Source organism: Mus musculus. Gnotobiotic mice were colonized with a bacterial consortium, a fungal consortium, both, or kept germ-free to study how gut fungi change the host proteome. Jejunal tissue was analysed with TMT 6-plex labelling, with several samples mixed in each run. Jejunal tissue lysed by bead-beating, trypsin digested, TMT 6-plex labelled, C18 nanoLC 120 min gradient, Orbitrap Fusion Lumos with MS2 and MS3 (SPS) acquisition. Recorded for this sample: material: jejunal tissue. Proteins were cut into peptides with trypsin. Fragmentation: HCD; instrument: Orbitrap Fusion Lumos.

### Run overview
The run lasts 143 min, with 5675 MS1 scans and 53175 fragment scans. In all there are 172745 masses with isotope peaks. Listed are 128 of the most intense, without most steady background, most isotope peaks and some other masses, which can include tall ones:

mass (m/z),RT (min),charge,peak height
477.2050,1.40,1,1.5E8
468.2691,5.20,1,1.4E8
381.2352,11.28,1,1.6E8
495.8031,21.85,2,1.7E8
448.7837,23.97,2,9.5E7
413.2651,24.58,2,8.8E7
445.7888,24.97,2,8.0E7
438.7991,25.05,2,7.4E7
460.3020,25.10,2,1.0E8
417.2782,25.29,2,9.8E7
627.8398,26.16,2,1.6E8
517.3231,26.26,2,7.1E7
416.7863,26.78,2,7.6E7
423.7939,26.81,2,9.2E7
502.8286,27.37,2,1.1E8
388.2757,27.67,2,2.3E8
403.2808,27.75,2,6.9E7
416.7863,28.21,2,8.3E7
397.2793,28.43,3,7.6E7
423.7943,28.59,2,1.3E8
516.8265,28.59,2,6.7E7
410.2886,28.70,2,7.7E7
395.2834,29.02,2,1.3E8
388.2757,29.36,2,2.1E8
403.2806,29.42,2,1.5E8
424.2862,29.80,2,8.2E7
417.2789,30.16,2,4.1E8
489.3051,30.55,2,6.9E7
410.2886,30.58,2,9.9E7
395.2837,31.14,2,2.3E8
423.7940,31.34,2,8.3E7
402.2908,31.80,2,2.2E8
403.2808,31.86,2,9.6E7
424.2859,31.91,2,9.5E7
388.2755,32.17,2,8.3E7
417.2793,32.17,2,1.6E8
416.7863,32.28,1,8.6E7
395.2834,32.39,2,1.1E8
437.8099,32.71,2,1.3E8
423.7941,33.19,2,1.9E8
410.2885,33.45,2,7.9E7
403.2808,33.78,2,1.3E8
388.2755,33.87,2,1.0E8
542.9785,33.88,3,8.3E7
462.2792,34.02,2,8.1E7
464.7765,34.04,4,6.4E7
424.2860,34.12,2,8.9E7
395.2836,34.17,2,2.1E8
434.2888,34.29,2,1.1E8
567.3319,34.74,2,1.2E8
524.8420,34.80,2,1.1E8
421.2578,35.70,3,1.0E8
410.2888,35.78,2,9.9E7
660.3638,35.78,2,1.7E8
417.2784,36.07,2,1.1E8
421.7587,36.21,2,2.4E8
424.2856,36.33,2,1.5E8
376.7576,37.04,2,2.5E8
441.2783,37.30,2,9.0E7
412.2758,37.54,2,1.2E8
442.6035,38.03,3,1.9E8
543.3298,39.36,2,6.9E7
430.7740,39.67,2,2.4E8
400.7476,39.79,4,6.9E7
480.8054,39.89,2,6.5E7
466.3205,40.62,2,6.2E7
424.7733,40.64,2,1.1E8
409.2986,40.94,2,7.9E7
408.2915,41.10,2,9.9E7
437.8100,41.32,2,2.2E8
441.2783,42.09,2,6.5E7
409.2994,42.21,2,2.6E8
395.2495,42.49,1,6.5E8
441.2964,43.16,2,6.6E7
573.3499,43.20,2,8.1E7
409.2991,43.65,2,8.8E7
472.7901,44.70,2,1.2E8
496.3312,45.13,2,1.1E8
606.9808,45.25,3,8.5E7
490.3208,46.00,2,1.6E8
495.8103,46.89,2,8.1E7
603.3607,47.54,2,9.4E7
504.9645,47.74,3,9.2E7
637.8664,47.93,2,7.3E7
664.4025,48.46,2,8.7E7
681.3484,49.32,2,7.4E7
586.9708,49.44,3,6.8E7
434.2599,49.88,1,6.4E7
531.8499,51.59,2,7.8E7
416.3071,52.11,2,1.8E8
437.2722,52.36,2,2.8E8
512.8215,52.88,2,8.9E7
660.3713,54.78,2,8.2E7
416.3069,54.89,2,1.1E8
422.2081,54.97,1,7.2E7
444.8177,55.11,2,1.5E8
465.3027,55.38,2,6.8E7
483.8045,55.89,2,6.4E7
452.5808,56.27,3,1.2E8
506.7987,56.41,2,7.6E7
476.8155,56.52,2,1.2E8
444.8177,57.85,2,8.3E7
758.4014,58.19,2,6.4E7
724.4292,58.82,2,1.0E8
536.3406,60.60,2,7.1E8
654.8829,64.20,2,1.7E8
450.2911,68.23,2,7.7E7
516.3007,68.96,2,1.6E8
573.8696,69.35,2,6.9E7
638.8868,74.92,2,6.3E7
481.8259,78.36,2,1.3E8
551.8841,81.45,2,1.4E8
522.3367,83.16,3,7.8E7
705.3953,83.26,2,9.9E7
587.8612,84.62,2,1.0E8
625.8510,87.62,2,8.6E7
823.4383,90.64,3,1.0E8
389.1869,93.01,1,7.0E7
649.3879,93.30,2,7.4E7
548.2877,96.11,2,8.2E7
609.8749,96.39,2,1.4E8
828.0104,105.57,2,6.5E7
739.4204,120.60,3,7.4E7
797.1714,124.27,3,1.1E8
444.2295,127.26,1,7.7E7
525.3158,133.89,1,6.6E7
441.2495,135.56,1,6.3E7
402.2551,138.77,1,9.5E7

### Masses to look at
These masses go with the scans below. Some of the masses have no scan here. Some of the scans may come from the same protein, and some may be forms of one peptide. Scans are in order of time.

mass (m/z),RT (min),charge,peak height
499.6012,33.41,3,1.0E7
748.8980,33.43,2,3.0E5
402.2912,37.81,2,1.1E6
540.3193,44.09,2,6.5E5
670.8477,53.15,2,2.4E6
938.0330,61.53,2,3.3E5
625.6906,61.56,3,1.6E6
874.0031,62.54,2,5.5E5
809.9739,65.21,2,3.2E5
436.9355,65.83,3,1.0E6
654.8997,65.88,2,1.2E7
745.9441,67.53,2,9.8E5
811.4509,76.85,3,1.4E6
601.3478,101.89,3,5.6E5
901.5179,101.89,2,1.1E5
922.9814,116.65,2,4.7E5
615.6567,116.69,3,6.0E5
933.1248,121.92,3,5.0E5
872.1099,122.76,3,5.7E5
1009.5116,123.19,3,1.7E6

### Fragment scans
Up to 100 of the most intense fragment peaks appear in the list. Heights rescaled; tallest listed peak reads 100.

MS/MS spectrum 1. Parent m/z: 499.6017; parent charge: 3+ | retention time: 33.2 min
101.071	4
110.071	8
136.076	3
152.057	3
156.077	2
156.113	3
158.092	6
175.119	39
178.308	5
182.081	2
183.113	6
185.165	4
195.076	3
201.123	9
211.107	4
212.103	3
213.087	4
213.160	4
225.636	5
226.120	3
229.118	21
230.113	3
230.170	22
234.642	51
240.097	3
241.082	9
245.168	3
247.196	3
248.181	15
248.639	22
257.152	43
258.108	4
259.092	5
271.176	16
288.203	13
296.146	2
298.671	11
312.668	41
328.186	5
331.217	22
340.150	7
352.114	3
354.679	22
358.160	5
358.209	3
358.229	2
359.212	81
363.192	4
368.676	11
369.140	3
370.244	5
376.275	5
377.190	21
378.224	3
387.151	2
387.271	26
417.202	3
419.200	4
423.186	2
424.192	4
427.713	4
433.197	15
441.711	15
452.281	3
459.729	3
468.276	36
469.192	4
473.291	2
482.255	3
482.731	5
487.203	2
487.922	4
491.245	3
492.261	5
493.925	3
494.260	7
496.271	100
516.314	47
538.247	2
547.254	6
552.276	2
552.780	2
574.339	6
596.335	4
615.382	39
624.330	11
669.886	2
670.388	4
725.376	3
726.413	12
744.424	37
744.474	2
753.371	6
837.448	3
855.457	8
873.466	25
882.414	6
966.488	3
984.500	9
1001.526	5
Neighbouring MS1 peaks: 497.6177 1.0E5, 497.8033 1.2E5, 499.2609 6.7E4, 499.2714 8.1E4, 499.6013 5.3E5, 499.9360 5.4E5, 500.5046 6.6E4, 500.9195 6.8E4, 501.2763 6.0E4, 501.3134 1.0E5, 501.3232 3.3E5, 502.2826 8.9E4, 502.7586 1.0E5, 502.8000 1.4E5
Peak identities: 175.12 is y(1) +R; 288.20 is y(2) +L; 387.27 is y(3) +V; 516.31 is y(4) +E; 615.38 is y(5) +V; 744.42 is y(6) +E; 873.47 is y(7) +E; 1001.53 is y(8) +Q; 359.21 is b(1) +(tmt)-E; 496.27 is b(2) +H; 248.64 is b(2)++; 624.33 is b(3) +Q; 312.67 is b(3)++; 753.37 is b(4) +E; 377.19 is b(4)++; 882.41 is b(5) +E; 441.71 is b(5)++; 491.25 is b(6)++ +V; 158.09 is y(1)-NH3; 271.18 is y(2)-NH3; 370.24 is y(3)-NH3; 726.41 is y(6)-H2O; 855.46 is y(7)-H2O; 984.50 is y(8)-NH3; 492.26 is y(8)-H2O++; 368.68 is b(4)-NH3++; 433.20 is b(5)-NH3++; 482.73 is b(6)-NH3++; 547.25 is b(7)-NH3++; 331.22 is a(1); 468.28 is a(2); 596.34 is a(3); 725.38 is a(4); 493.93 is parent-NH3+++; 185.17 is internal-VL-CO; 201.12 is internal-EV-CO; 211.11 is internal-EV-H2O; 213.16 is internal-VL; 229.12 is internal-EV; 230.11 is internal-QE-CO; 240.10 is internal-QE-H2O; 241.08 is internal-EE-H2O; 258.11 is internal-QE; 259.09 is internal-EE; 328.19 is internal-VEV; 340.15 is internal-EEV-H2O; 358.16 is internal-EEV; 369.14 is internal-QEE-H2O; 387.15 is internal-QEE; 487.20 is internal-EEVE; 101.07 is imm. Q; 110.07 is imm. H; 230.17 is cleaved tag
Candidate peptides:
1. (tmt)-EHQEEVEVLR (confident)
Source protein: Keratin, type I cytoskeletal 20 (Krt20, Q9D312) (or a close relative)

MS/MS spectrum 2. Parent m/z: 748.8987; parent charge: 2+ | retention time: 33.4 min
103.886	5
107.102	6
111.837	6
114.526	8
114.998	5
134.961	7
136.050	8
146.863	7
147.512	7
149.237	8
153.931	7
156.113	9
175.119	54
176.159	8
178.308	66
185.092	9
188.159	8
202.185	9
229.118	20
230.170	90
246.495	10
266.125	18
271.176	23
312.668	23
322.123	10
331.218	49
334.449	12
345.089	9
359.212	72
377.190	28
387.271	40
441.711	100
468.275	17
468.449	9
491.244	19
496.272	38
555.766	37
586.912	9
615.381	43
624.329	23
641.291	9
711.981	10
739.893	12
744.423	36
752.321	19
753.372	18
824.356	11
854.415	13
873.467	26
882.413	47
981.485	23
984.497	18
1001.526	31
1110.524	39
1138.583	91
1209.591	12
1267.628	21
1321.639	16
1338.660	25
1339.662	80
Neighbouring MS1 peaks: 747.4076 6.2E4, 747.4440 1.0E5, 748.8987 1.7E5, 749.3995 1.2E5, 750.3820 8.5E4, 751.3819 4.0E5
The same neutral mass as scan 1, at another charge and at about the same time. The peaks in common include scan 1's b(5)++, b(6)++, y(1), y(3), y(5), y(6), y(7) and y(8).
Peak identities: 175.12 is y(1) +R; 387.27 is y(3) +VL; 615.38 is y(5) +VE; 744.42 is y(6) +E; 873.47 is y(7) +E; 1001.53 is y(8) +Q; 1138.58 is y(9) +H; 359.21 is b(1) +(tmt)-E; 496.27 is b(2) +H; 624.33 is b(3) +Q; 753.37 is b(4) +E; 882.41 is b(5) +E; 441.71 is b(5)++; 981.49 is b(6) +V; 491.24 is b(6)++; 1110.52 is b(7) +E; 555.77 is b(7)++; 1209.59 is b(8) +V; 271.18 is y(2)-NH3; 984.50 is y(8)-NH3; 331.22 is a(1); 468.28 is a(2); 854.42 is a(5); 739.89 is parent-H2O++; 229.12 is internal-EV; 266.13 is internal-HQ; 230.17 is cleaved tag
Candidate peptides:
1. (tmt)-EHQEEVEVLR (confident)
Source protein: Keratin, type I cytoskeletal 20 (Krt20, Q9D312) (or a close relative)

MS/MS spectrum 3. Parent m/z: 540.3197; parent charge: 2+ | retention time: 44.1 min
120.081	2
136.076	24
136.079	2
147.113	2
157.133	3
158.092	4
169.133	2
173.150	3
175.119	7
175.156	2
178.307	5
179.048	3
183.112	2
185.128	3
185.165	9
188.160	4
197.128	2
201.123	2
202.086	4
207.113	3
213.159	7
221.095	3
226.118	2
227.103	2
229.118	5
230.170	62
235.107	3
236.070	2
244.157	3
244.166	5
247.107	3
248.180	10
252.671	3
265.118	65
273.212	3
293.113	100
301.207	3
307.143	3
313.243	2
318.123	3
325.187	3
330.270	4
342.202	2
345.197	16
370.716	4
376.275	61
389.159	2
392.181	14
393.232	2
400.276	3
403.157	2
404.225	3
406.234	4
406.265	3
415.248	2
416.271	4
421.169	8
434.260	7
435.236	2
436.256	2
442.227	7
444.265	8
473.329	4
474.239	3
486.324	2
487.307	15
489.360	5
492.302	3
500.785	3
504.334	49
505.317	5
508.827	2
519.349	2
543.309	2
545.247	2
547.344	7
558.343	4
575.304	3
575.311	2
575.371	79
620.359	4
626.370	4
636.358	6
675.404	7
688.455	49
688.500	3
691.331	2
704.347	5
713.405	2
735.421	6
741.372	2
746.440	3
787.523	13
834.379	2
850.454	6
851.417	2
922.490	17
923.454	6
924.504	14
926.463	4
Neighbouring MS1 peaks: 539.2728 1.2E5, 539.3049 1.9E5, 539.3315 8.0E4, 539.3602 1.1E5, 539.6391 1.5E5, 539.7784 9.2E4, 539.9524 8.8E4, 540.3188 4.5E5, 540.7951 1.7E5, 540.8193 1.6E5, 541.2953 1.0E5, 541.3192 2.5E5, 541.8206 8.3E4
Peak identities: 376.28 is y(1) +K(tmt); 504.33 is y(2) +Q; 575.37 is y(3) +A; 688.46 is y(4) +L; 787.52 is y(5) +V; 293.11 is b(2) +YE; 392.18 is b(3) +V; 486.32 is y(2)-H2O; 487.31 is y(2)-NH3; 558.34 is y(3)-NH3; 265.12 is a(2); 157.13 is internal-LA-CO; 185.13 is internal-LA; 185.17 is internal-VL-CO; 201.12 is internal-EV-CO; 213.16 is internal-VL; 229.12 is internal-EV; 342.20 is internal-EVL; 136.08 is imm. Y; 230.17 is cleaved tag
Candidate peptides:
1. YEVLAQK(tmt) (confident)
Source protein: Keratin, type I cytoskeletal 20 (Krt20, Q9D312) (or a close relative)

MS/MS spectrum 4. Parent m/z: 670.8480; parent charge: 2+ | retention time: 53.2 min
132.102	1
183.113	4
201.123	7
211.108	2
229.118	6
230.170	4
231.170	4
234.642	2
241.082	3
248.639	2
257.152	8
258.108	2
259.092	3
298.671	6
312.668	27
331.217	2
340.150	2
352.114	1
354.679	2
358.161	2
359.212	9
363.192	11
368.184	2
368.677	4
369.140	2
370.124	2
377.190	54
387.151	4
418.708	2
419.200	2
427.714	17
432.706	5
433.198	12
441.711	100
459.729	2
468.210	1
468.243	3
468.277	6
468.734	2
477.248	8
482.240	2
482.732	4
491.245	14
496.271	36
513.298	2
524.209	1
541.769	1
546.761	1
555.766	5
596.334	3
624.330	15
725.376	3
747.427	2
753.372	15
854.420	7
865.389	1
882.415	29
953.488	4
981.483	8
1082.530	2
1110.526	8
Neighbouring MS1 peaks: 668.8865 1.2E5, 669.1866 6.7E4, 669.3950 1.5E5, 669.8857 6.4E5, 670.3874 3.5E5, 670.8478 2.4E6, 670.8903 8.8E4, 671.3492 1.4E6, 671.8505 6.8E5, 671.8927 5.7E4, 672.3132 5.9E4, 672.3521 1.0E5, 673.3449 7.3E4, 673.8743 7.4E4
Relative to scan 2, the neutral mass is about 156.10 Da lighter. Shared peaks include scan 2's b(3), b(4), b(5), b(5)++, b(6), b(6)++, b(7) and b(7)++. Shifted by that mass: that scan's y(3) to 231.17 (y(2) here).
Peak identities: 132.10 is y(1) +L; 231.17 is y(2) +V; 359.21 is b(1) +(tmt)-E; 496.27 is b(2) +H; 624.33 is b(3) +Q; 753.37 is b(4) +E; 377.19 is b(4)++; 882.42 is b(5) +E; 441.71 is b(5)++; 981.48 is b(6) +V; 491.25 is b(6)++; 1110.53 is b(7) +E; 555.77 is b(7)++; 368.18 is b(4)-H2O++; 368.68 is b(4)-NH3++; 865.39 is b(5)-NH3; 432.71 is b(5)-H2O++; 433.20 is b(5)-NH3++; 482.24 is b(6)-H2O++; 482.73 is b(6)-NH3++; 546.76 is b(7)-H2O++; 331.22 is a(1); 468.28 is a(2); 596.33 is a(3); 725.38 is a(4); 854.42 is a(5); 953.49 is a(6); 1082.53 is a(7); 201.12 is internal-EV-CO; 211.11 is internal-EV-H2O; 229.12 is internal-EV; 241.08 is internal-EE-H2O; 258.11 is internal-QE; 259.09 is internal-EE; 340.15 is internal-EEV-H2O; 358.16 is internal-EEV; 369.14 is internal-QEE-H2O; 387.15 is internal-QEE; 524.21 is internal-HQEE; 230.17 is cleaved tag
Candidate peptides:
1. (tmt)-EHQEEVEVL (confident)
Source protein: Keratin, type I cytoskeletal 20 (Krt20, Q9D312) (or a close relative)

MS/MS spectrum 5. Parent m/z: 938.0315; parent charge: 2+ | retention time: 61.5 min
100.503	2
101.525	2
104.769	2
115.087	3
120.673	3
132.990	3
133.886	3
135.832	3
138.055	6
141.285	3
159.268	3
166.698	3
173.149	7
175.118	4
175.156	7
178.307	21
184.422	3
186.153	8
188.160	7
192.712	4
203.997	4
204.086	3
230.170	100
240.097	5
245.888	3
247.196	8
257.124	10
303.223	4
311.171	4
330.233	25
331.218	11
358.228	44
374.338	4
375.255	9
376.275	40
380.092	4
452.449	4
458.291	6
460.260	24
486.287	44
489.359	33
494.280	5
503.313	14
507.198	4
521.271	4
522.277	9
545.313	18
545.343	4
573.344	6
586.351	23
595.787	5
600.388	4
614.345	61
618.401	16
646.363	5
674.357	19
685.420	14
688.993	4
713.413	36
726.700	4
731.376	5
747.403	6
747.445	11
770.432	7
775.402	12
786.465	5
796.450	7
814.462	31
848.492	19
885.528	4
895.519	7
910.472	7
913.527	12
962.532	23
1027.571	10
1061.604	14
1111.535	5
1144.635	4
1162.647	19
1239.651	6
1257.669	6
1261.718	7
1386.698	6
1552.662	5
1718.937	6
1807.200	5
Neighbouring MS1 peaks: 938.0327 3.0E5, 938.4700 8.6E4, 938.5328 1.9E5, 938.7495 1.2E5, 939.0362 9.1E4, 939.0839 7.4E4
Peak identities: 376.28 is y(1) +K(tmt); 489.36 is y(2) +L; 618.40 is y(3) +E; 747.45 is y(4) +E; 848.49 is y(5) +T; 962.53 is y(6) +N; 1061.60 is y(7) +V; 1162.65 is y(8) +T; 1261.72 is y(9) +V; 358.23 is b(1) +(tmt)-Q; 486.29 is b(2) +Q; 614.35 is b(3) +Q; 713.41 is b(4) +V; 814.46 is b(5) +T; 913.53 is b(6) +V; 1027.57 is b(7) +N; 1257.67 is b(9) +TE; 1386.70 is b(10) +E; 600.39 is y(3)-H2O; 1144.64 is y(8)-H2O; 796.45 is b(5)-H2O; 895.52 is b(6)-H2O; 1239.65 is b(9)-H2O; 330.23 is a(1); 458.29 is a(2); 586.35 is a(3); 685.42 is a(4); 786.47 is a(5); 257.12 is internal-QQ; 230.17 is cleaved tag
Candidate peptides:
1. (tmt)-QQQVTVNTEELK(tmt) (confident)
Source protein: Keratin, type I cytoskeletal 20 (Krt20, Q9D312) (or a close relative)

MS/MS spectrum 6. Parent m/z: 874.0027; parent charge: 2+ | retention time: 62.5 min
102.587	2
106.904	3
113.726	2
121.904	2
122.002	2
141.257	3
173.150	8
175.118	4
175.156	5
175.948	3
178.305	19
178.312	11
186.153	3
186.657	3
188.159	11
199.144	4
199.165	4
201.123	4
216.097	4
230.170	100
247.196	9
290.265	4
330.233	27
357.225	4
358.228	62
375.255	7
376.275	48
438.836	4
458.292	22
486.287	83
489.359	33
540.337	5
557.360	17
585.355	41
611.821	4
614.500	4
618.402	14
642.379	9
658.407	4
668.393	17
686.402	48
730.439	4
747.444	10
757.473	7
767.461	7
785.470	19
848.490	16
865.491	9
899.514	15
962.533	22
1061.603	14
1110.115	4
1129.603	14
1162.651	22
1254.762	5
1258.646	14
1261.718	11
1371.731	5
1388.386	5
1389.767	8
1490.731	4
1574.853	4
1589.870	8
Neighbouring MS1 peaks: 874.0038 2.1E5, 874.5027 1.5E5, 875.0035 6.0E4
Compared with scan 5, the neutral mass is about 128.06 Da lighter. Shared peaks include that scan's y(2), y(3), y(4), y(5), y(6), y(7), y(8) and y(9). Shifted by that mass: scan 5's b(4) to 585.36 (b(3) here), b(5) to 686.40 (b(4) here), b(6) to 785.47 (b(5) here), b(7) to 899.51 (b(6) here), b(9) to 1129.60 (b(8) here).
Peak identities: 376.28 is y(1) +K(tmt); 489.36 is y(2) +L; 618.40 is y(3) +E; 747.44 is y(4) +E; 848.49 is y(5) +T; 962.53 is y(6) +N; 1061.60 is y(7) +V; 1162.65 is y(8) +T; 1261.72 is y(9) +V; 1389.77 is y(10) +Q; 358.23 is b(1) +(tmt)-Q; 486.29 is b(2) +Q; 585.36 is b(3) +V; 686.40 is b(4) +T; 785.47 is b(5) +V; 899.51 is b(6) +N; 1129.60 is b(8) +TE; 1258.65 is b(9) +E; 1371.73 is b(10) +L; 668.39 is b(4)-H2O; 767.46 is b(5)-H2O; 330.23 is a(1); 458.29 is a(2); 557.36 is a(3); 658.41 is a(4); 757.47 is a(5); 865.49 is parent-NH3++; 201.12 is internal-VT; 216.10 is internal-NT; 230.17 is cleaved tag
Candidate peptides:
1. (tmt)-QQVTVNTEELK(tmt) (confident)
Source protein: Keratin, type I cytoskeletal 20 (Krt20, Q9D312) (or a close relative)

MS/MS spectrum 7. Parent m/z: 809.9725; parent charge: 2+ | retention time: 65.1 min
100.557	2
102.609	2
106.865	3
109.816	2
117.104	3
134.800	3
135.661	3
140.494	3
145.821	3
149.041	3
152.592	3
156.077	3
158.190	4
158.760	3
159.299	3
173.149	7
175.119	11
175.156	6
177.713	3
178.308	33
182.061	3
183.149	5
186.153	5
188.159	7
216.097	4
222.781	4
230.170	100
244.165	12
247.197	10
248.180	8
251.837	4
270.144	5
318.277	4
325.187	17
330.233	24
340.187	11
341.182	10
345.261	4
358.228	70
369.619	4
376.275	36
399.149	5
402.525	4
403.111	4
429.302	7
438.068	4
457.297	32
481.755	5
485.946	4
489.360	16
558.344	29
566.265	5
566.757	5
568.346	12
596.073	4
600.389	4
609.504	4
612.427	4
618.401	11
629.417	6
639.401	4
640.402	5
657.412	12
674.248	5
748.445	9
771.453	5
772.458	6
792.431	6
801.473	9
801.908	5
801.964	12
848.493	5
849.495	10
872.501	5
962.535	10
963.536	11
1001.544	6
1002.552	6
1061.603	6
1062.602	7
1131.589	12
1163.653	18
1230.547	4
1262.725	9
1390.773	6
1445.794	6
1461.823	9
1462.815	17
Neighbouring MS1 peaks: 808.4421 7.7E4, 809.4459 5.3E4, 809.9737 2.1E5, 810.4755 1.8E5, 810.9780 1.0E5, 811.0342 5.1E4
Relative to scan 6, the neutral mass is about 128.06 Da lighter. The peaks in common include scan 6's b(1), y(1), y(2), y(3), y(5), y(6) and y(7). Shifted by that mass: that scan's b(3) to 457.30 (b(2) here), b(4) to 558.34 (b(3) here), b(5) to 657.41 (b(4) here), b(6) to 771.45 (b(5) here), b(8) to 1001.54 (b(7) here).
Peak identities: 376.28 is y(1) +K(tmt); 489.36 is y(2) +L; 618.40 is y(3) +E; 848.49 is y(5) +TE; 962.54 is y(6) +N; 1061.60 is y(7) +V; 358.23 is b(1) +(tmt)-Q; 457.30 is b(2) +V; 558.34 is b(3) +T; 657.41 is b(4) +V; 771.45 is b(5) +N; 872.50 is b(6) +T; 1001.54 is b(7) +E; 600.39 is y(3)-H2O; 639.40 is b(4)-H2O; 330.23 is a(1); 429.30 is a(2); 629.42 is a(4); 230.17 is cleaved tag; 963.54 is y(6) isotope; 1002.55 is b(7) isotope; 1062.60 is y(7) isotope
Candidate peptides:
1. (tmt)-QVTVNTEELK(tmt) (confident)
Source protein: Keratin, type I cytoskeletal 20 (Krt20, Q9D312) (or a close relative)

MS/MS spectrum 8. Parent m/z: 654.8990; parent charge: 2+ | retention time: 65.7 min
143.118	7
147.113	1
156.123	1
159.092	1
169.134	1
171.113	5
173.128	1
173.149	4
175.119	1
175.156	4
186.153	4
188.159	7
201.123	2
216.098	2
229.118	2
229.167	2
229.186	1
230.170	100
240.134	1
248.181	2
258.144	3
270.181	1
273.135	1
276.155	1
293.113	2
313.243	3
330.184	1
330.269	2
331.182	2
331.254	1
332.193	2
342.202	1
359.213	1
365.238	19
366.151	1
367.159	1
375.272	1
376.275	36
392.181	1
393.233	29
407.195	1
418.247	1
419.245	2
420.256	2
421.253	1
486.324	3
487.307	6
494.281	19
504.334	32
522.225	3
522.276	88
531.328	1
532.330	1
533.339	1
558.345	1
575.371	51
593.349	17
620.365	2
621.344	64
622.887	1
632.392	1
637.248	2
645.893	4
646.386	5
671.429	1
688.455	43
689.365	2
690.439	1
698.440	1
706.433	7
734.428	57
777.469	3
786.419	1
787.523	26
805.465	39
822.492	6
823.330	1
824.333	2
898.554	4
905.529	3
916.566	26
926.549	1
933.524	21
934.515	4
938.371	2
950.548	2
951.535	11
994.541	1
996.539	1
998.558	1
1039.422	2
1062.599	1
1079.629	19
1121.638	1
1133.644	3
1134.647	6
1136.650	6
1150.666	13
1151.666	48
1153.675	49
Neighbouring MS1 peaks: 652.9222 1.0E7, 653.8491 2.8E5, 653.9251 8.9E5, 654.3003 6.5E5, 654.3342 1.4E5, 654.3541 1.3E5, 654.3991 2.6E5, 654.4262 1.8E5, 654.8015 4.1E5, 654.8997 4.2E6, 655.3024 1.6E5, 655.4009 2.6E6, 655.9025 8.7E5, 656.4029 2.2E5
Compared with scan 3, this peptide measures about 229.16 Da heavier. Shared peaks include scan 3's y(1), y(2), y(3), y(4) and y(5). Shifted by that mass: scan 3's b(2) to 522.28, b(3) to 621.34.
Peak identities: 376.28 is y(1) +K(tmt); 504.33 is y(2) +Q; 575.37 is y(3) +A; 688.46 is y(4) +L; 787.52 is y(5) +V; 916.57 is y(6) +E; 393.23 is b(1) +(tmt)-Y; 522.28 is b(2) +E; 621.34 is b(3) +V; 734.43 is b(4) +L; 805.47 is b(5) +A; 933.52 is b(6) +Q; 486.32 is y(2)-H2O; 487.31 is y(2)-NH3; 558.35 is y(3)-NH3; 671.43 is y(4)-NH3; 898.55 is y(6)-H2O; 365.24 is a(1); 494.28 is a(2); 593.35 is a(3); 706.43 is a(4); 777.47 is a(5); 905.53 is a(6); 645.89 is parent-H2O++; 646.39 is parent-NH3++; 201.12 is internal-EV-CO; 229.12 is internal-EV; 342.20 is internal-EVL; 230.17 is cleaved tag
Candidate peptides:
1. (tmt)-YEVLAQK(tmt) (confident)
Source protein: Keratin, type I cytoskeletal 20 (Krt20, Q9D312) (or a close relative)

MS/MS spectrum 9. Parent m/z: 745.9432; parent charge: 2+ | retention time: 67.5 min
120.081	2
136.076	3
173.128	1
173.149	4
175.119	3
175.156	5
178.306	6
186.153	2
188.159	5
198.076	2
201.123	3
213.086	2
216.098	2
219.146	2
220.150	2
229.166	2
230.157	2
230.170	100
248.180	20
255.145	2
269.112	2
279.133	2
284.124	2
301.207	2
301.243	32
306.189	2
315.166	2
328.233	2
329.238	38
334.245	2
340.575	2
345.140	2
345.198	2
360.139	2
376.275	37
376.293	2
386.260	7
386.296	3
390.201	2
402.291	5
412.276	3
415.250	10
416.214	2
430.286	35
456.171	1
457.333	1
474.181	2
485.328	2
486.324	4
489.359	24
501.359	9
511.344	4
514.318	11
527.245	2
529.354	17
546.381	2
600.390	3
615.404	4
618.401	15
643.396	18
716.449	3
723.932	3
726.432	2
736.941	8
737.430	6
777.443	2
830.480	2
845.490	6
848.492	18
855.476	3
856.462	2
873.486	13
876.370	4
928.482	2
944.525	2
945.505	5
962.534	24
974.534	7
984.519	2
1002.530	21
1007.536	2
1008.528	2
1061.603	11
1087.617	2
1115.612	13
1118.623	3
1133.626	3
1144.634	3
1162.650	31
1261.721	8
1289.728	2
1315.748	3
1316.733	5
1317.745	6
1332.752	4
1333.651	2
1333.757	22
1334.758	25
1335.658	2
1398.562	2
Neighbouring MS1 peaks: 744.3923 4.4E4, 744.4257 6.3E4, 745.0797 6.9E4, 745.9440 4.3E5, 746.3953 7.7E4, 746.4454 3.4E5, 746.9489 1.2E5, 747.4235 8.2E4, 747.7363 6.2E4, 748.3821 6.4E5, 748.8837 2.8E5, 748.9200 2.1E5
Compared with scan 7, this peptide measures about 128.06 Da lighter. The peaks in common include that scan's y(1), y(2), y(3), y(5), y(6) and y(7). Moved by the same mass: scan 7's b(2) to 329.24 (b(1) here), b(3) to 430.29 (b(2) here), b(4) to 529.35 (b(3) here), b(5) to 643.40 (b(4) here), b(7) to 873.49 (b(6) here).
Peak identities: 376.28 is y(1) +K(tmt); 489.36 is y(2) +L; 618.40 is y(3) +E; 848.49 is y(5) +TE; 962.53 is y(6) +N; 1061.60 is y(7) +V; 1162.65 is y(8) +T; 329.24 is b(1) +(tmt)-V; 430.29 is b(2) +T; 529.35 is b(3) +V; 643.40 is b(4) +N; 873.49 is b(6) +TE; 1002.53 is b(7) +E; 1115.61 is b(8) +L; 600.39 is y(3)-H2O; 830.48 is y(5)-H2O; 944.53 is y(6)-H2O; 945.51 is y(6)-NH3; 1144.63 is y(8)-H2O; 412.28 is b(2)-H2O; 511.34 is b(3)-H2O; 726.43 is b(5)-H2O; 855.48 is b(6)-H2O; 856.46 is b(6)-NH3; 984.52 is b(7)-H2O; 301.24 is a(1); 402.29 is a(2); 501.36 is a(3); 615.40 is a(4); 845.49 is a(6); 974.53 is a(7); 1087.62 is a(8); 736.94 is parent-H2O++; 737.43 is parent-NH3++; 173.13 is internal-TV-CO; 201.12 is internal-TV; 216.10 is internal-NT; 315.17 is internal-TVN; 345.14 is internal-NTE; 360.14 is internal-TEE; 416.21 is internal-TVNT; 474.18 is internal-NTEE; 230.17 is cleaved tag
Candidate peptides:
1. (tmt)-VTVNTEELK(tmt) (confident)
Source protein: Keratin, type I cytoskeletal 20 (Krt20, Q9D312) (or a close relative)

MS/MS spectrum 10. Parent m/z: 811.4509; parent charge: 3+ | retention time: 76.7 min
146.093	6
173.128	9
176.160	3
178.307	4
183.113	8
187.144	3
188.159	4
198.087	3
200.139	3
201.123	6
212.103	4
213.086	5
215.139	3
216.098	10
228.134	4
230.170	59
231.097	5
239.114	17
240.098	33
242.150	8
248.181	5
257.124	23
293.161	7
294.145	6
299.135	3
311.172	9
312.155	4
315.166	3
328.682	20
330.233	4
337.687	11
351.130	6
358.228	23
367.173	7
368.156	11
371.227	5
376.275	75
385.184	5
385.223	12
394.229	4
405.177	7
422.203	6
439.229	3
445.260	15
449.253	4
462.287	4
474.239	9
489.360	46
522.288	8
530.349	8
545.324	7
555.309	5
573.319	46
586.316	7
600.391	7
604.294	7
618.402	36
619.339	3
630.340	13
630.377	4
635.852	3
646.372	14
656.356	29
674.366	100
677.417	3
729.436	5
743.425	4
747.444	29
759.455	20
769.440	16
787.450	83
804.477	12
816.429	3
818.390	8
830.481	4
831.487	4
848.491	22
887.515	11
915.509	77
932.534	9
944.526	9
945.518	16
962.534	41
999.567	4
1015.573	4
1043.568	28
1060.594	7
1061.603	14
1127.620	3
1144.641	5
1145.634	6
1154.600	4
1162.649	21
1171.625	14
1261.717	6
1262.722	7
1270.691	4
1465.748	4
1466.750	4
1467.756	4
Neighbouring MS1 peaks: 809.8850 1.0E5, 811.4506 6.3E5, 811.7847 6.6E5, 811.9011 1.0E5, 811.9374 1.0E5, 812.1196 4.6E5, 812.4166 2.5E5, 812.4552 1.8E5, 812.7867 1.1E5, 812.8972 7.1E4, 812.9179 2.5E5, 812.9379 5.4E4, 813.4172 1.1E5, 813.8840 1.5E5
Against scan 5, this peptide measures about 557.28 Da heavier. Recurring here: scan 5's y(2), y(3), y(4), y(5), y(6), y(7), y(8) and y(9). Moved by the same mass: scan 5's b(2) to 1043.57 (b(7) here), b(3) to 1171.63 (b(8) here), b(4) to 1270.69 (b(9) here).
Peak identities: 376.28 is y(1) +K(tmt); 489.36 is y(2) +L; 618.40 is y(3) +E; 747.44 is y(4) +E; 848.49 is y(5) +T; 962.53 is y(6) +N; 1061.60 is y(7) +V; 1162.65 is y(8) +T; 1261.72 is y(9) +V; 358.23 is b(1) +(tmt)-Q; 445.26 is b(2) +S; 573.32 is b(3) +Q; 674.37 is b(4) +T; 787.45 is b(5) +L; 915.51 is b(6) +Q; 1043.57 is b(7) +Q; 1171.63 is b(8) +Q; 1270.69 is b(9) +V; 600.39 is y(3)-H2O; 729.44 is y(4)-H2O; 830.48 is y(5)-H2O; 944.53 is y(6)-H2O; 1144.64 is y(8)-H2O; 1145.63 is y(8)-NH3; 555.31 is b(3)-H2O; 656.36 is b(4)-H2O; 769.44 is b(5)-H2O; 1154.60 is b(8)-NH3; 330.23 is a(1); 545.32 is a(3); 646.37 is a(4); 759.46 is a(5); 887.52 is a(6); 1015.57 is a(7); 173.13 is internal-VT-CO; 183.11 is internal-VT-H2O; 187.14 is internal-TL-CO; 198.09 is internal-SQ-H2O; 200.14 is internal-QV-CO; 201.12 is internal-VT; 213.09 is internal-TE-H2O; 215.14 is internal-TL; 216.10 is internal-SQ; 228.13 is internal-QV; 231.10 is internal-TE; 242.15 is internal-LQ; 257.12 is internal-QQ; 315.17 is internal-TVN; 385.18 is internal-QQQ; 230.17 is cleaved tag; 831.49 is y(5)-H2O isotope; 1262.72 is y(9) isotope
Candidate peptides:
1. (tmt)-QSQTLQQQVTVNTEELK(tmt) (confident)
Source protein: Keratin, type I cytoskeletal 20 (Krt20, Q9D312) (or a close relative)

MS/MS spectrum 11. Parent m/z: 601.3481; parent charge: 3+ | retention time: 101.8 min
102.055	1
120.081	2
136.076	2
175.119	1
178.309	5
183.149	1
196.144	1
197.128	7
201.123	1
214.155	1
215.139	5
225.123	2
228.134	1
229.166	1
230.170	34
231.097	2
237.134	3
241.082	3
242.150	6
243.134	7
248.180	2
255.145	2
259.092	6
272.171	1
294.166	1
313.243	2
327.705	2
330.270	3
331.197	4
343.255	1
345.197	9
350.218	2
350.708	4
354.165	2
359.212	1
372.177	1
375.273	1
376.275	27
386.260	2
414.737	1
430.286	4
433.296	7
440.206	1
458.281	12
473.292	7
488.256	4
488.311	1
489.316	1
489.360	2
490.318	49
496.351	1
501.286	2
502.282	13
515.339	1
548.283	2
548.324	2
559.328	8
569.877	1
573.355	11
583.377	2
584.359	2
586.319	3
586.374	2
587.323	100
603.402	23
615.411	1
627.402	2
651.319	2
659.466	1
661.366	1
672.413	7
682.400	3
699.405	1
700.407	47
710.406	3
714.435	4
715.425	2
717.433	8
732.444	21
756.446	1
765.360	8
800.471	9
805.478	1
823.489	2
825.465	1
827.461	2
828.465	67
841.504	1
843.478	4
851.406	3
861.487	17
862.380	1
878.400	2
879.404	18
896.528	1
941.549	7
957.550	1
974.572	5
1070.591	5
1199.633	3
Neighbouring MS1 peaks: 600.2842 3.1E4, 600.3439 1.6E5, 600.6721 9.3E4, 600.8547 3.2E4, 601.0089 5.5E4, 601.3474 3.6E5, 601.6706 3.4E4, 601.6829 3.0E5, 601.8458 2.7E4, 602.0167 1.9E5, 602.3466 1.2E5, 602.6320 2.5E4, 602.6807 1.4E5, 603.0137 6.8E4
Peak identities: 376.28 is y(1) +K(tmt); 490.32 is y(2) +N; 603.40 is y(3) +L; 732.44 is y(4) +E; 861.49 is y(5) +E; 974.57 is y(6) +I; 345.20 is b(1) +(tmt)-D; 458.28 is b(2) +L; 587.32 is b(3) +E; 700.41 is b(4) +I; 828.47 is b(5) +Q; 941.55 is b(6) +I; 1070.59 is b(7) +E; 1199.63 is b(8) +E; 473.29 is y(2)-NH3; 586.37 is y(3)-NH3; 714.44 is y(4)-H2O; 715.43 is y(4)-NH3; 843.48 is y(5)-H2O; 957.55 is y(6)-NH3; 682.40 is b(4)-H2O; 430.29 is a(2); 559.33 is a(3); 672.41 is a(4); 800.47 is a(5); 214.16 is internal-IQ-CO; 215.14 is internal-LE-CO; 225.12 is internal-LE-H2O; 228.13 is internal-LN; 231.10 is internal-EE-CO; 241.08 is internal-EE-H2O; 242.15 is internal-IQ; 243.13 is internal-LE; 259.09 is internal-EE; 354.17 is internal-IEE-H2O; 372.18 is internal-IEE; 102.06 is imm. E; 230.17 is cleaved tag
Candidate peptides:
1. (tmt)-DLEIQIEELNK(tmt) (confident)
Source protein: Keratin, type I cytoskeletal 20 (Krt20, Q9D312) (or a close relative)

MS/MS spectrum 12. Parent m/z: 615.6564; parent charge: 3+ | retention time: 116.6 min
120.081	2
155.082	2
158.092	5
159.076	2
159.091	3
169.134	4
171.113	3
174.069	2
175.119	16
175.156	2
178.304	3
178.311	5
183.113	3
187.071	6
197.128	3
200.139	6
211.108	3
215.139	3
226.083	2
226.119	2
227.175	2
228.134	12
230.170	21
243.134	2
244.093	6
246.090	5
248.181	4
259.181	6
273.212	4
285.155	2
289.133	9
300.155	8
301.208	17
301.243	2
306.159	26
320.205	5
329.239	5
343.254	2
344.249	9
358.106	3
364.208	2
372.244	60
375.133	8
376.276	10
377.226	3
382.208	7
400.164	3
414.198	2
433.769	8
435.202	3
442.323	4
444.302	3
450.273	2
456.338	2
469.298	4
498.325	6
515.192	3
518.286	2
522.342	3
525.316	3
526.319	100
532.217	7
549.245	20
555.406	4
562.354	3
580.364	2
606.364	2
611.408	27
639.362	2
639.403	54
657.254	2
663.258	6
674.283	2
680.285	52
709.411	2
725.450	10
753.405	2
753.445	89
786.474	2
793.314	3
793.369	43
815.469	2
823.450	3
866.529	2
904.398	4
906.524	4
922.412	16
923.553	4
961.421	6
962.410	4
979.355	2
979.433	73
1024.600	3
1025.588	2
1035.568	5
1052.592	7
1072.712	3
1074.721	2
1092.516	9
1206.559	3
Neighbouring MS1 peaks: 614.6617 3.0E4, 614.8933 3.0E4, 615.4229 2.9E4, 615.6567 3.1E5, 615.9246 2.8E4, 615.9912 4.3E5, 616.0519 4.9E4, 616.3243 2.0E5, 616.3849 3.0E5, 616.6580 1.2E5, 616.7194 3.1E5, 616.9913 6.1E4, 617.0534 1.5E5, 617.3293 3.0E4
Peak identities: 175.12 is y(1) +R; 306.16 is y(2) +M; 435.20 is y(3) +E; 549.25 is y(4) +N; 680.29 is y(5) +M; 793.37 is y(6) +I; 922.41 is y(7) +E; 979.43 is y(8) +G; 1092.52 is y(9) +L; 1206.56 is y(10) +N; 301.21 is b(1) +(tmt)-A; 372.24 is b(2) +A; 469.30 is b(3) +P; 526.32 is b(4) +G; 639.40 is b(5) +L; 753.45 is b(6) +N; 866.53 is b(7) +L; 923.55 is b(8) +G; 1052.59 is b(9) +E; 158.09 is y(1)-NH3; 289.13 is y(2)-NH3; 532.22 is y(4)-NH3; 663.26 is y(5)-NH3; 904.40 is y(7)-H2O; 961.42 is y(8)-H2O; 962.41 is y(8)-NH3; 906.52 is b(8)-NH3; 1035.57 is b(9)-NH3; 273.21 is a(1); 344.25 is a(2); 498.33 is a(4); 611.41 is a(5); 725.45 is a(6); 1024.60 is a(9); 155.08 is internal-PG; 159.08 is internal-GE-CO; 171.11 is internal-GL; 187.07 is internal-GE; 200.14 is internal-LN-CO; 215.14 is internal-EI-CO; 226.08 is internal-NE-H2O; 226.12 is internal-APG; 228.13 is internal-LN; 243.13 is internal-EI; 244.09 is internal-NE; 246.09 is internal-MN; 285.16 is internal-GLN; 300.16 is internal-LGE; 375.13 is internal-MNE; 382.21 is internal-PGLN; 414.20 is internal-NLGE; 230.17 is cleaved tag
Candidate peptides:
1. (tmt)-AAPGLNLGEIMNEMR (confident)
Source protein: Keratin, type I cytoskeletal 20 (Krt20, Q9D312) (or a close relative)

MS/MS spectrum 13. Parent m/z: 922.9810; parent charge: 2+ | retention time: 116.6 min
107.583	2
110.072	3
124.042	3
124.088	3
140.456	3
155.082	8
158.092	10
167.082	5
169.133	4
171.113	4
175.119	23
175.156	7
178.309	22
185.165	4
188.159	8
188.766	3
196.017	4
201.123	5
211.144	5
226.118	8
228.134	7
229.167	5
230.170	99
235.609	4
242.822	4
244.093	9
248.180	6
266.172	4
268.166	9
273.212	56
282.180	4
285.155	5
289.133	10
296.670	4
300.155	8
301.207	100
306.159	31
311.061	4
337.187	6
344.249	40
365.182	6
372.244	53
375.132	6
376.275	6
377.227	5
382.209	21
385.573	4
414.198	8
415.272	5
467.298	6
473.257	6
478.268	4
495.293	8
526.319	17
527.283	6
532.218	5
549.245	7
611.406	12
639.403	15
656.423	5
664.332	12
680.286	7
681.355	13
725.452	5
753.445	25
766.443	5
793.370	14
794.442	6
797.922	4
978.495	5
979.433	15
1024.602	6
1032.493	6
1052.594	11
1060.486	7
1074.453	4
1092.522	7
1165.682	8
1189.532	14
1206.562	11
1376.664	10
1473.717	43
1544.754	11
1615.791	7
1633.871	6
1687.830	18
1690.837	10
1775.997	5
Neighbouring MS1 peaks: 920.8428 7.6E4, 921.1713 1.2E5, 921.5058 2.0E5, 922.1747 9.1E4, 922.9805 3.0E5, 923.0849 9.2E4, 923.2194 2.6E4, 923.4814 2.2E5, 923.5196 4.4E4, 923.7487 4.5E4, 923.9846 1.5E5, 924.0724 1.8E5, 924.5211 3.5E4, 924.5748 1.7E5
Same neutral mass as scan 12, at another charge and at about the same time. Recurring here: scan 12's y(1), y(2), y(4), y(5), y(6), y(8), y(9) and y(10).
Peak identities: 175.12 is y(1) +R; 306.16 is y(2) +M; 549.25 is y(4) +NE; 680.29 is y(5) +M; 793.37 is y(6) +I; 979.43 is y(8) +GE; 1092.52 is y(9) +L; 1206.56 is y(10) +N; 1376.66 is y(12) +GL; 1473.72 is y(13) +P; 1544.75 is y(14) +A; 301.21 is b(1) +(tmt)-A; 372.24 is b(2) +A; 526.32 is b(4) +PG; 639.40 is b(5) +L; 753.45 is b(6) +N; 1052.59 is b(9) +LGE; 1165.68 is b(10) +I; 158.09 is y(1)-NH3; 289.13 is y(2)-NH3; 532.22 is y(4)-NH3; 1189.53 is y(10)-NH3; 273.21 is a(1); 344.25 is a(2); 611.41 is a(5); 725.45 is a(6); 1024.60 is a(9); 155.08 is internal-PG; 171.11 is internal-GL; 226.12 is internal-APG; 228.13 is internal-LN; 244.09 is internal-NE; 268.17 is internal-PGL; 285.16 is internal-GLN; 300.16 is internal-LGE; 375.13 is internal-MNE; 382.21 is internal-PGLN; 414.20 is internal-NLGE; 495.29 is internal-PGLNL; 230.17 is cleaved tag
Candidate peptides:
1. (tmt)-AAPGLNLGEIMNEMR (confident)
Source protein: Keratin, type I cytoskeletal 20 (Krt20, Q9D312) (or a close relative)

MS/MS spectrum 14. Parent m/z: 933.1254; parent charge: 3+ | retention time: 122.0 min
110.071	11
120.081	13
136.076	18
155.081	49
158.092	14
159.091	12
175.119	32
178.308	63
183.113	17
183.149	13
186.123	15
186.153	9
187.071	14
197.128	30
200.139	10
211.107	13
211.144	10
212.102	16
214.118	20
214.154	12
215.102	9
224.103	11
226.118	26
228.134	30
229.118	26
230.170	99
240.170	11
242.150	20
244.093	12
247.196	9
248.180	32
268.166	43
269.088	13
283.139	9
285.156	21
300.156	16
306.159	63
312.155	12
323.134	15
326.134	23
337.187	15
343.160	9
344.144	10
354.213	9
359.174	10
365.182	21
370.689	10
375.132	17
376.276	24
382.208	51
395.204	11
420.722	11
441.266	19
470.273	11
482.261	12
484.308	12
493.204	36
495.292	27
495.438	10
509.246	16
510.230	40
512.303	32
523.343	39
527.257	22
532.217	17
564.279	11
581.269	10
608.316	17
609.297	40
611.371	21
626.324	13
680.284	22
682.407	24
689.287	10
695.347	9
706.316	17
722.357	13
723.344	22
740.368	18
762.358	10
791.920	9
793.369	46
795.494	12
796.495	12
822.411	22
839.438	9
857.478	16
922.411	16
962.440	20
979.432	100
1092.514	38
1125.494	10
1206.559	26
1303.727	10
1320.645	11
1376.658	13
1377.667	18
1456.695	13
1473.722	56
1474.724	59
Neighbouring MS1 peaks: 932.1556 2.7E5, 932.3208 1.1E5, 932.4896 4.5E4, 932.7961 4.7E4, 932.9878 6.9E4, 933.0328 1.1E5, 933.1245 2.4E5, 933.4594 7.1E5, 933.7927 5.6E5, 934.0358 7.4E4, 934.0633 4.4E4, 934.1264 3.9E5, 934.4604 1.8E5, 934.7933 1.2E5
Against scan 13, the neutral mass is about 952.41 Da heavier. The peaks in common include that scan's y(2), y(5), y(6), y(8), y(9), y(10), y(12) and y(13).
Peak identities: 175.12 is y(1) +R; 306.16 is y(2) +M; 680.28 is y(5) +MNE; 793.37 is y(6) +I; 922.41 is y(7) +E; 979.43 is y(8) +G; 1092.51 is y(9) +L; 1206.56 is y(10) +N; 1376.66 is y(12) +GL; 1473.72 is y(13) +P; 242.15 is b(2) +QL; 527.26 is b(5) +GNN; 626.32 is b(6) +V; 740.37 is b(7) +N; 839.44 is b(8) +V; 158.09 is y(1)-NH3; 532.22 is y(4)-NH3; 1456.70 is y(13)-NH3; 395.20 is b(4)-H2O; 509.25 is b(5)-H2O; 510.23 is b(5)-NH3; 608.32 is b(6)-H2O; 609.30 is b(6)-NH3; 722.36 is b(7)-H2O; 723.34 is b(7)-NH3; 822.41 is b(8)-NH3; 214.15 is a(2); 226.12 is internal-APG; 268.17 is internal-PGL; 285.16 is internal-LGN; 300.16 is internal-LGE; 326.13 is internal-EVD-H2O; 343.16 is internal-NVE; 344.14 is internal-EVD; 359.17 is internal-IMN; 375.13 is internal-MNE; 382.21 is internal-PGLN; 495.29 is internal-PGLNL; 1377.67 is y(12) isotope; 1474.72 is y(13) isotope
Candidate peptides:
1. QLGNNVNVEVDAAPGLNLGEIMNEMR (confident)
Source protein: Keratin, type I cytoskeletal 20 (Krt20, Q9D312) (or a close relative)

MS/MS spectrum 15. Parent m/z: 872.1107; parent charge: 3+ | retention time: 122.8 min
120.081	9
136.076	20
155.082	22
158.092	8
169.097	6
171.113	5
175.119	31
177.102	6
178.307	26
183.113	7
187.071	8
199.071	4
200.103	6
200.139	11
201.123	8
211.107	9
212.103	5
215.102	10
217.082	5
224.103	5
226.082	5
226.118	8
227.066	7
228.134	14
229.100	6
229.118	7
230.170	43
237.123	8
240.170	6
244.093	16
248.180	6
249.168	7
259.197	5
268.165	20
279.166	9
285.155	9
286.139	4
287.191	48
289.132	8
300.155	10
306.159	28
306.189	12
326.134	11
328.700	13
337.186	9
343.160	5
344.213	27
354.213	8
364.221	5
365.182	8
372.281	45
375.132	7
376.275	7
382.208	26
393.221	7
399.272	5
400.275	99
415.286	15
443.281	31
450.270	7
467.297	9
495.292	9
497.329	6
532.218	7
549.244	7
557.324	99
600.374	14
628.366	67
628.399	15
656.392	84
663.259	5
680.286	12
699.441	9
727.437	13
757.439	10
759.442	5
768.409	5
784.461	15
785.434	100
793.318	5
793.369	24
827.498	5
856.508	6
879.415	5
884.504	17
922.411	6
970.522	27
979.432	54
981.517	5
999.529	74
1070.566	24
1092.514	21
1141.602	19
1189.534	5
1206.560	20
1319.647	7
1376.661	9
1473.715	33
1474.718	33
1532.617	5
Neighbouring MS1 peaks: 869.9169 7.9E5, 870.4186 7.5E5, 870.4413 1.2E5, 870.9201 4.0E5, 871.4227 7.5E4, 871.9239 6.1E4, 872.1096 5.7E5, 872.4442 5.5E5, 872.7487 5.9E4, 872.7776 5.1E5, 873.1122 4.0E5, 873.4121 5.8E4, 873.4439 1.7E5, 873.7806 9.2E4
Relative to scan 14, this peptide measures about 183.04 Da lighter. Shared peaks include that scan's y(5), y(6), y(7), y(8), y(9), y(10), y(12) and y(13). Moved by the same mass: scan 14's b(5) to 344.21 (b(1) here), b(6) to 443.28 (b(2) here), b(7) to 557.32 (b(3) here), b(8) to 656.39 (b(4) here).
Peak identities: 175.12 is y(1) +R; 306.16 is y(2) +M; 549.24 is y(4) +NE; 680.29 is y(5) +M; 793.37 is y(6) +I; 922.41 is y(7) +E; 979.43 is y(8) +G; 1092.51 is y(9) +L; 1206.56 is y(10) +N; 1319.65 is y(11) +L; 1376.66 is y(12) +G; 1473.72 is y(13) +P; 344.21 is b(1) +(tmt)-N; 443.28 is b(2) +V; 557.32 is b(3) +N; 656.39 is b(4) +V; 785.43 is b(5) +E; 884.50 is b(6) +V; 999.53 is b(7) +D; 1070.57 is b(8) +A; 1141.60 is b(9) +A; 158.09 is y(1)-NH3; 289.13 is y(2)-NH3; 532.22 is y(4)-NH3; 663.26 is y(5)-NH3; 1189.53 is y(10)-NH3; 768.41 is b(5)-NH3; 981.52 is b(7)-H2O; 415.29 is a(2); 628.40 is a(4); 757.44 is a(5); 856.51 is a(6); 155.08 is internal-PG; 169.10 is internal-AP; 171.11 is internal-GL; 187.07 is internal-DA; 200.14 is internal-LN-CO; 201.12 is internal-VE-CO; 211.11 is internal-VE-H2O; 215.10 is internal-VD; 226.08 is internal-NE-H2O; 226.12 is internal-APG; 228.13 is internal-LN; 229.12 is internal-VE; 244.09 is internal-NE; 268.17 is internal-PGL; 285.16 is internal-GLN; 286.14 is internal-VDA; 300.16 is internal-LGE; 343.16 is internal-NVE; 375.13 is internal-MNE; 382.21 is internal-PGLN; 495.29 is internal-PGLNL; 230.17 is cleaved tag; 1474.72 is y(13) isotope
Candidate peptides:
1. (tmt)-NVNVEVDAAPGLNLGEIMNEMR (confident)
Source protein: Keratin, type I cytoskeletal 20 (Krt20, Q9D312) (or a close relative)

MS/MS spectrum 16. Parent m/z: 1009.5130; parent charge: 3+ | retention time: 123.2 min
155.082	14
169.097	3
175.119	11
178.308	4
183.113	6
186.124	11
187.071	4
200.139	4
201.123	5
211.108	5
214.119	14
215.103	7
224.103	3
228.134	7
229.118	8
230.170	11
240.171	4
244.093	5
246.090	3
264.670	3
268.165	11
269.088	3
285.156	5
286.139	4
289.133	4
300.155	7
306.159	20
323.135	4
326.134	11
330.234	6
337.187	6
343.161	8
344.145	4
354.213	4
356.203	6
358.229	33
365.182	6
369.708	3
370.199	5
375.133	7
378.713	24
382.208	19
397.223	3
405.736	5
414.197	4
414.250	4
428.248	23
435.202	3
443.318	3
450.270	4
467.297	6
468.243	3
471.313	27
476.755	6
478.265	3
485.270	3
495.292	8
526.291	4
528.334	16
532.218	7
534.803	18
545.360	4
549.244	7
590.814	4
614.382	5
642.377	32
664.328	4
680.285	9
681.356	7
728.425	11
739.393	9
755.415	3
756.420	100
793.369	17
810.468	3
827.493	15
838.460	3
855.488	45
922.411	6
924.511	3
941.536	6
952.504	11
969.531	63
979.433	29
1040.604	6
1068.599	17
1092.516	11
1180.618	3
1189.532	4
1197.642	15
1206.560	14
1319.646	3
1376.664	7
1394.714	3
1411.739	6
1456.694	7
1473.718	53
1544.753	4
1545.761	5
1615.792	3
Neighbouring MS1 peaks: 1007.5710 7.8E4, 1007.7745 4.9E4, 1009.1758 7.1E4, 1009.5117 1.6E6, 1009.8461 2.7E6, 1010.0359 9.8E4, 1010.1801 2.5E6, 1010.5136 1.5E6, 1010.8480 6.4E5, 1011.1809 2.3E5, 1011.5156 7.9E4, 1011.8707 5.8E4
Compared with scan 14, the neutral mass is about 229.16 Da heavier. The peaks in common include scan 14's y(5), y(6), y(7), y(8), y(9), y(10), y(12) and y(13). Moved by the same mass: scan 14's b(2) to 471.31, b(5) to 756.42, b(6) to 855.49, b(7) to 969.53, b(8) to 1068.60.
Peak identities: 175.12 is y(1) +R; 306.16 is y(2) +M; 435.20 is y(3) +E; 549.24 is y(4) +N; 680.29 is y(5) +M; 793.37 is y(6) +I; 922.41 is y(7) +E; 979.43 is y(8) +G; 1092.52 is y(9) +L; 1206.56 is y(10) +N; 1319.65 is y(11) +L; 1376.66 is y(12) +G; 1473.72 is y(13) +P; 1544.75 is y(14) +A; 1615.79 is y(15) +A; 358.23 is b(1) +(tmt)-Q; 471.31 is b(2) +L; 528.33 is b(3) +G; 642.38 is b(4) +N; 756.42 is b(5) +N; 855.49 is b(6) +V; 969.53 is b(7) +N; 1068.60 is b(8) +V; 1197.64 is b(9) +E; 1411.74 is b(11) +VD; 289.13 is y(2)-NH3; 532.22 is y(4)-NH3; 1189.53 is y(10)-NH3; 1456.69 is y(13)-NH3; 739.39 is b(5)-NH3; 838.46 is b(6)-NH3; 952.50 is b(7)-NH3; 1180.62 is b(9)-NH3; 1394.71 is b(11)-NH3; 330.23 is a(1); 443.32 is a(2); 614.38 is a(4); 728.43 is a(5); 827.49 is a(6); 941.54 is a(7); 1040.60 is a(8); 155.08 is internal-PG; 169.10 is internal-AP; 186.12 is internal-NV-CO; 187.07 is internal-DA; 200.14 is internal-LN-CO; 201.12 is internal-VE-CO; 211.11 is internal-VE-H2O; 214.12 is internal-NV; 215.10 is internal-VD; 228.13 is internal-LN; 229.12 is internal-VE; 244.09 is internal-NE; 246.09 is internal-MN; 268.17 is internal-PGL; 285.16 is internal-LGN; 286.14 is internal-VDA; 300.16 is internal-LGE; 326.13 is internal-EVD-H2O; 343.16 is internal-NVE; 344.15 is internal-EVD; 375.13 is internal-MNE; 382.21 is internal-PGLN; 414.20 is internal-NLGE; 495.29 is internal-PGLNL; 230.17 is cleaved tag; 1545.76 is y(14) isotope
Candidate peptides:
1. (tmt)-QLGNNVNVEVDAAPGLNLGEIMNEMR (confident)
Source protein: Keratin, type I cytoskeletal 20 (Krt20, Q9D312) (or a close relative)

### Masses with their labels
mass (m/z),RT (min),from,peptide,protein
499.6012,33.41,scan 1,(tmt)-EHQEEVEVLR,Krt20 (or a close relative)
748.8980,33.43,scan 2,(tmt)-EHQEEVEVLR,Krt20 (or a close relative)
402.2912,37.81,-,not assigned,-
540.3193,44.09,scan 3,YEVLAQK(tmt),Krt20 (or a close relative)
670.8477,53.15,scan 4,(tmt)-EHQEEVEVL,Krt20 (or a close relative)
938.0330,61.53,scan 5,(tmt)-QQQVTVNTEELK(tmt),Krt20 (or a close relative)
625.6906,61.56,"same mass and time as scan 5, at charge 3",(tmt)-QQQVTVNTEELK(tmt),Krt20 (or a close relative)
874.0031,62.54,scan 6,(tmt)-QQVTVNTEELK(tmt),Krt20 (or a close relative)
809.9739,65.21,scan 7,(tmt)-QVTVNTEELK(tmt),Krt20 (or a close relative)
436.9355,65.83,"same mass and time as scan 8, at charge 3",(tmt)-YEVLAQK(tmt),Krt20 (or a close relative)
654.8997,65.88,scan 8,(tmt)-YEVLAQK(tmt),Krt20 (or a close relative)
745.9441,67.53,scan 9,(tmt)-VTVNTEELK(tmt),Krt20 (or a close relative)
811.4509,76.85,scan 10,(tmt)-QSQTLQQQVTVNTEELK(tmt),Krt20 (or a close relative)
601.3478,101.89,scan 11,(tmt)-DLEIQIEELNK(tmt),Krt20 (or a close relative)
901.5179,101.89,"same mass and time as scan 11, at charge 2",(tmt)-DLEIQIEELNK(tmt),Krt20 (or a close relative)
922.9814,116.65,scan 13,(tmt)-AAPGLNLGEIMNEMR,Krt20 (or a close relative)
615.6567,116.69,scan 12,(tmt)-AAPGLNLGEIMNEMR,Krt20 (or a close relative)
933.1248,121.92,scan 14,QLGNNVNVEVDAAPGLNLGEIMNEMR,Krt20 (or a close relative)
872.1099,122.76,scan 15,(tmt)-NVNVEVDAAPGLNLGEIMNEMR,Krt20 (or a close relative)
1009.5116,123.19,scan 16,(tmt)-QLGNNVNVEVDAAPGLNLGEIMNEMR,Krt20 (or a close relative)

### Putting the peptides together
- Scans 1, 2, 3, 4, 5, 6, 7, 8, 9, 10, 11, 12, 13, 14, 15 and 16: 12 peptides of Keratin, type I cytoskeletal 20 (Krt20, Q9D312). These scans cover residues 196-206, 214-223, 225-250, 253-259 and 271-287 of its 431 residues.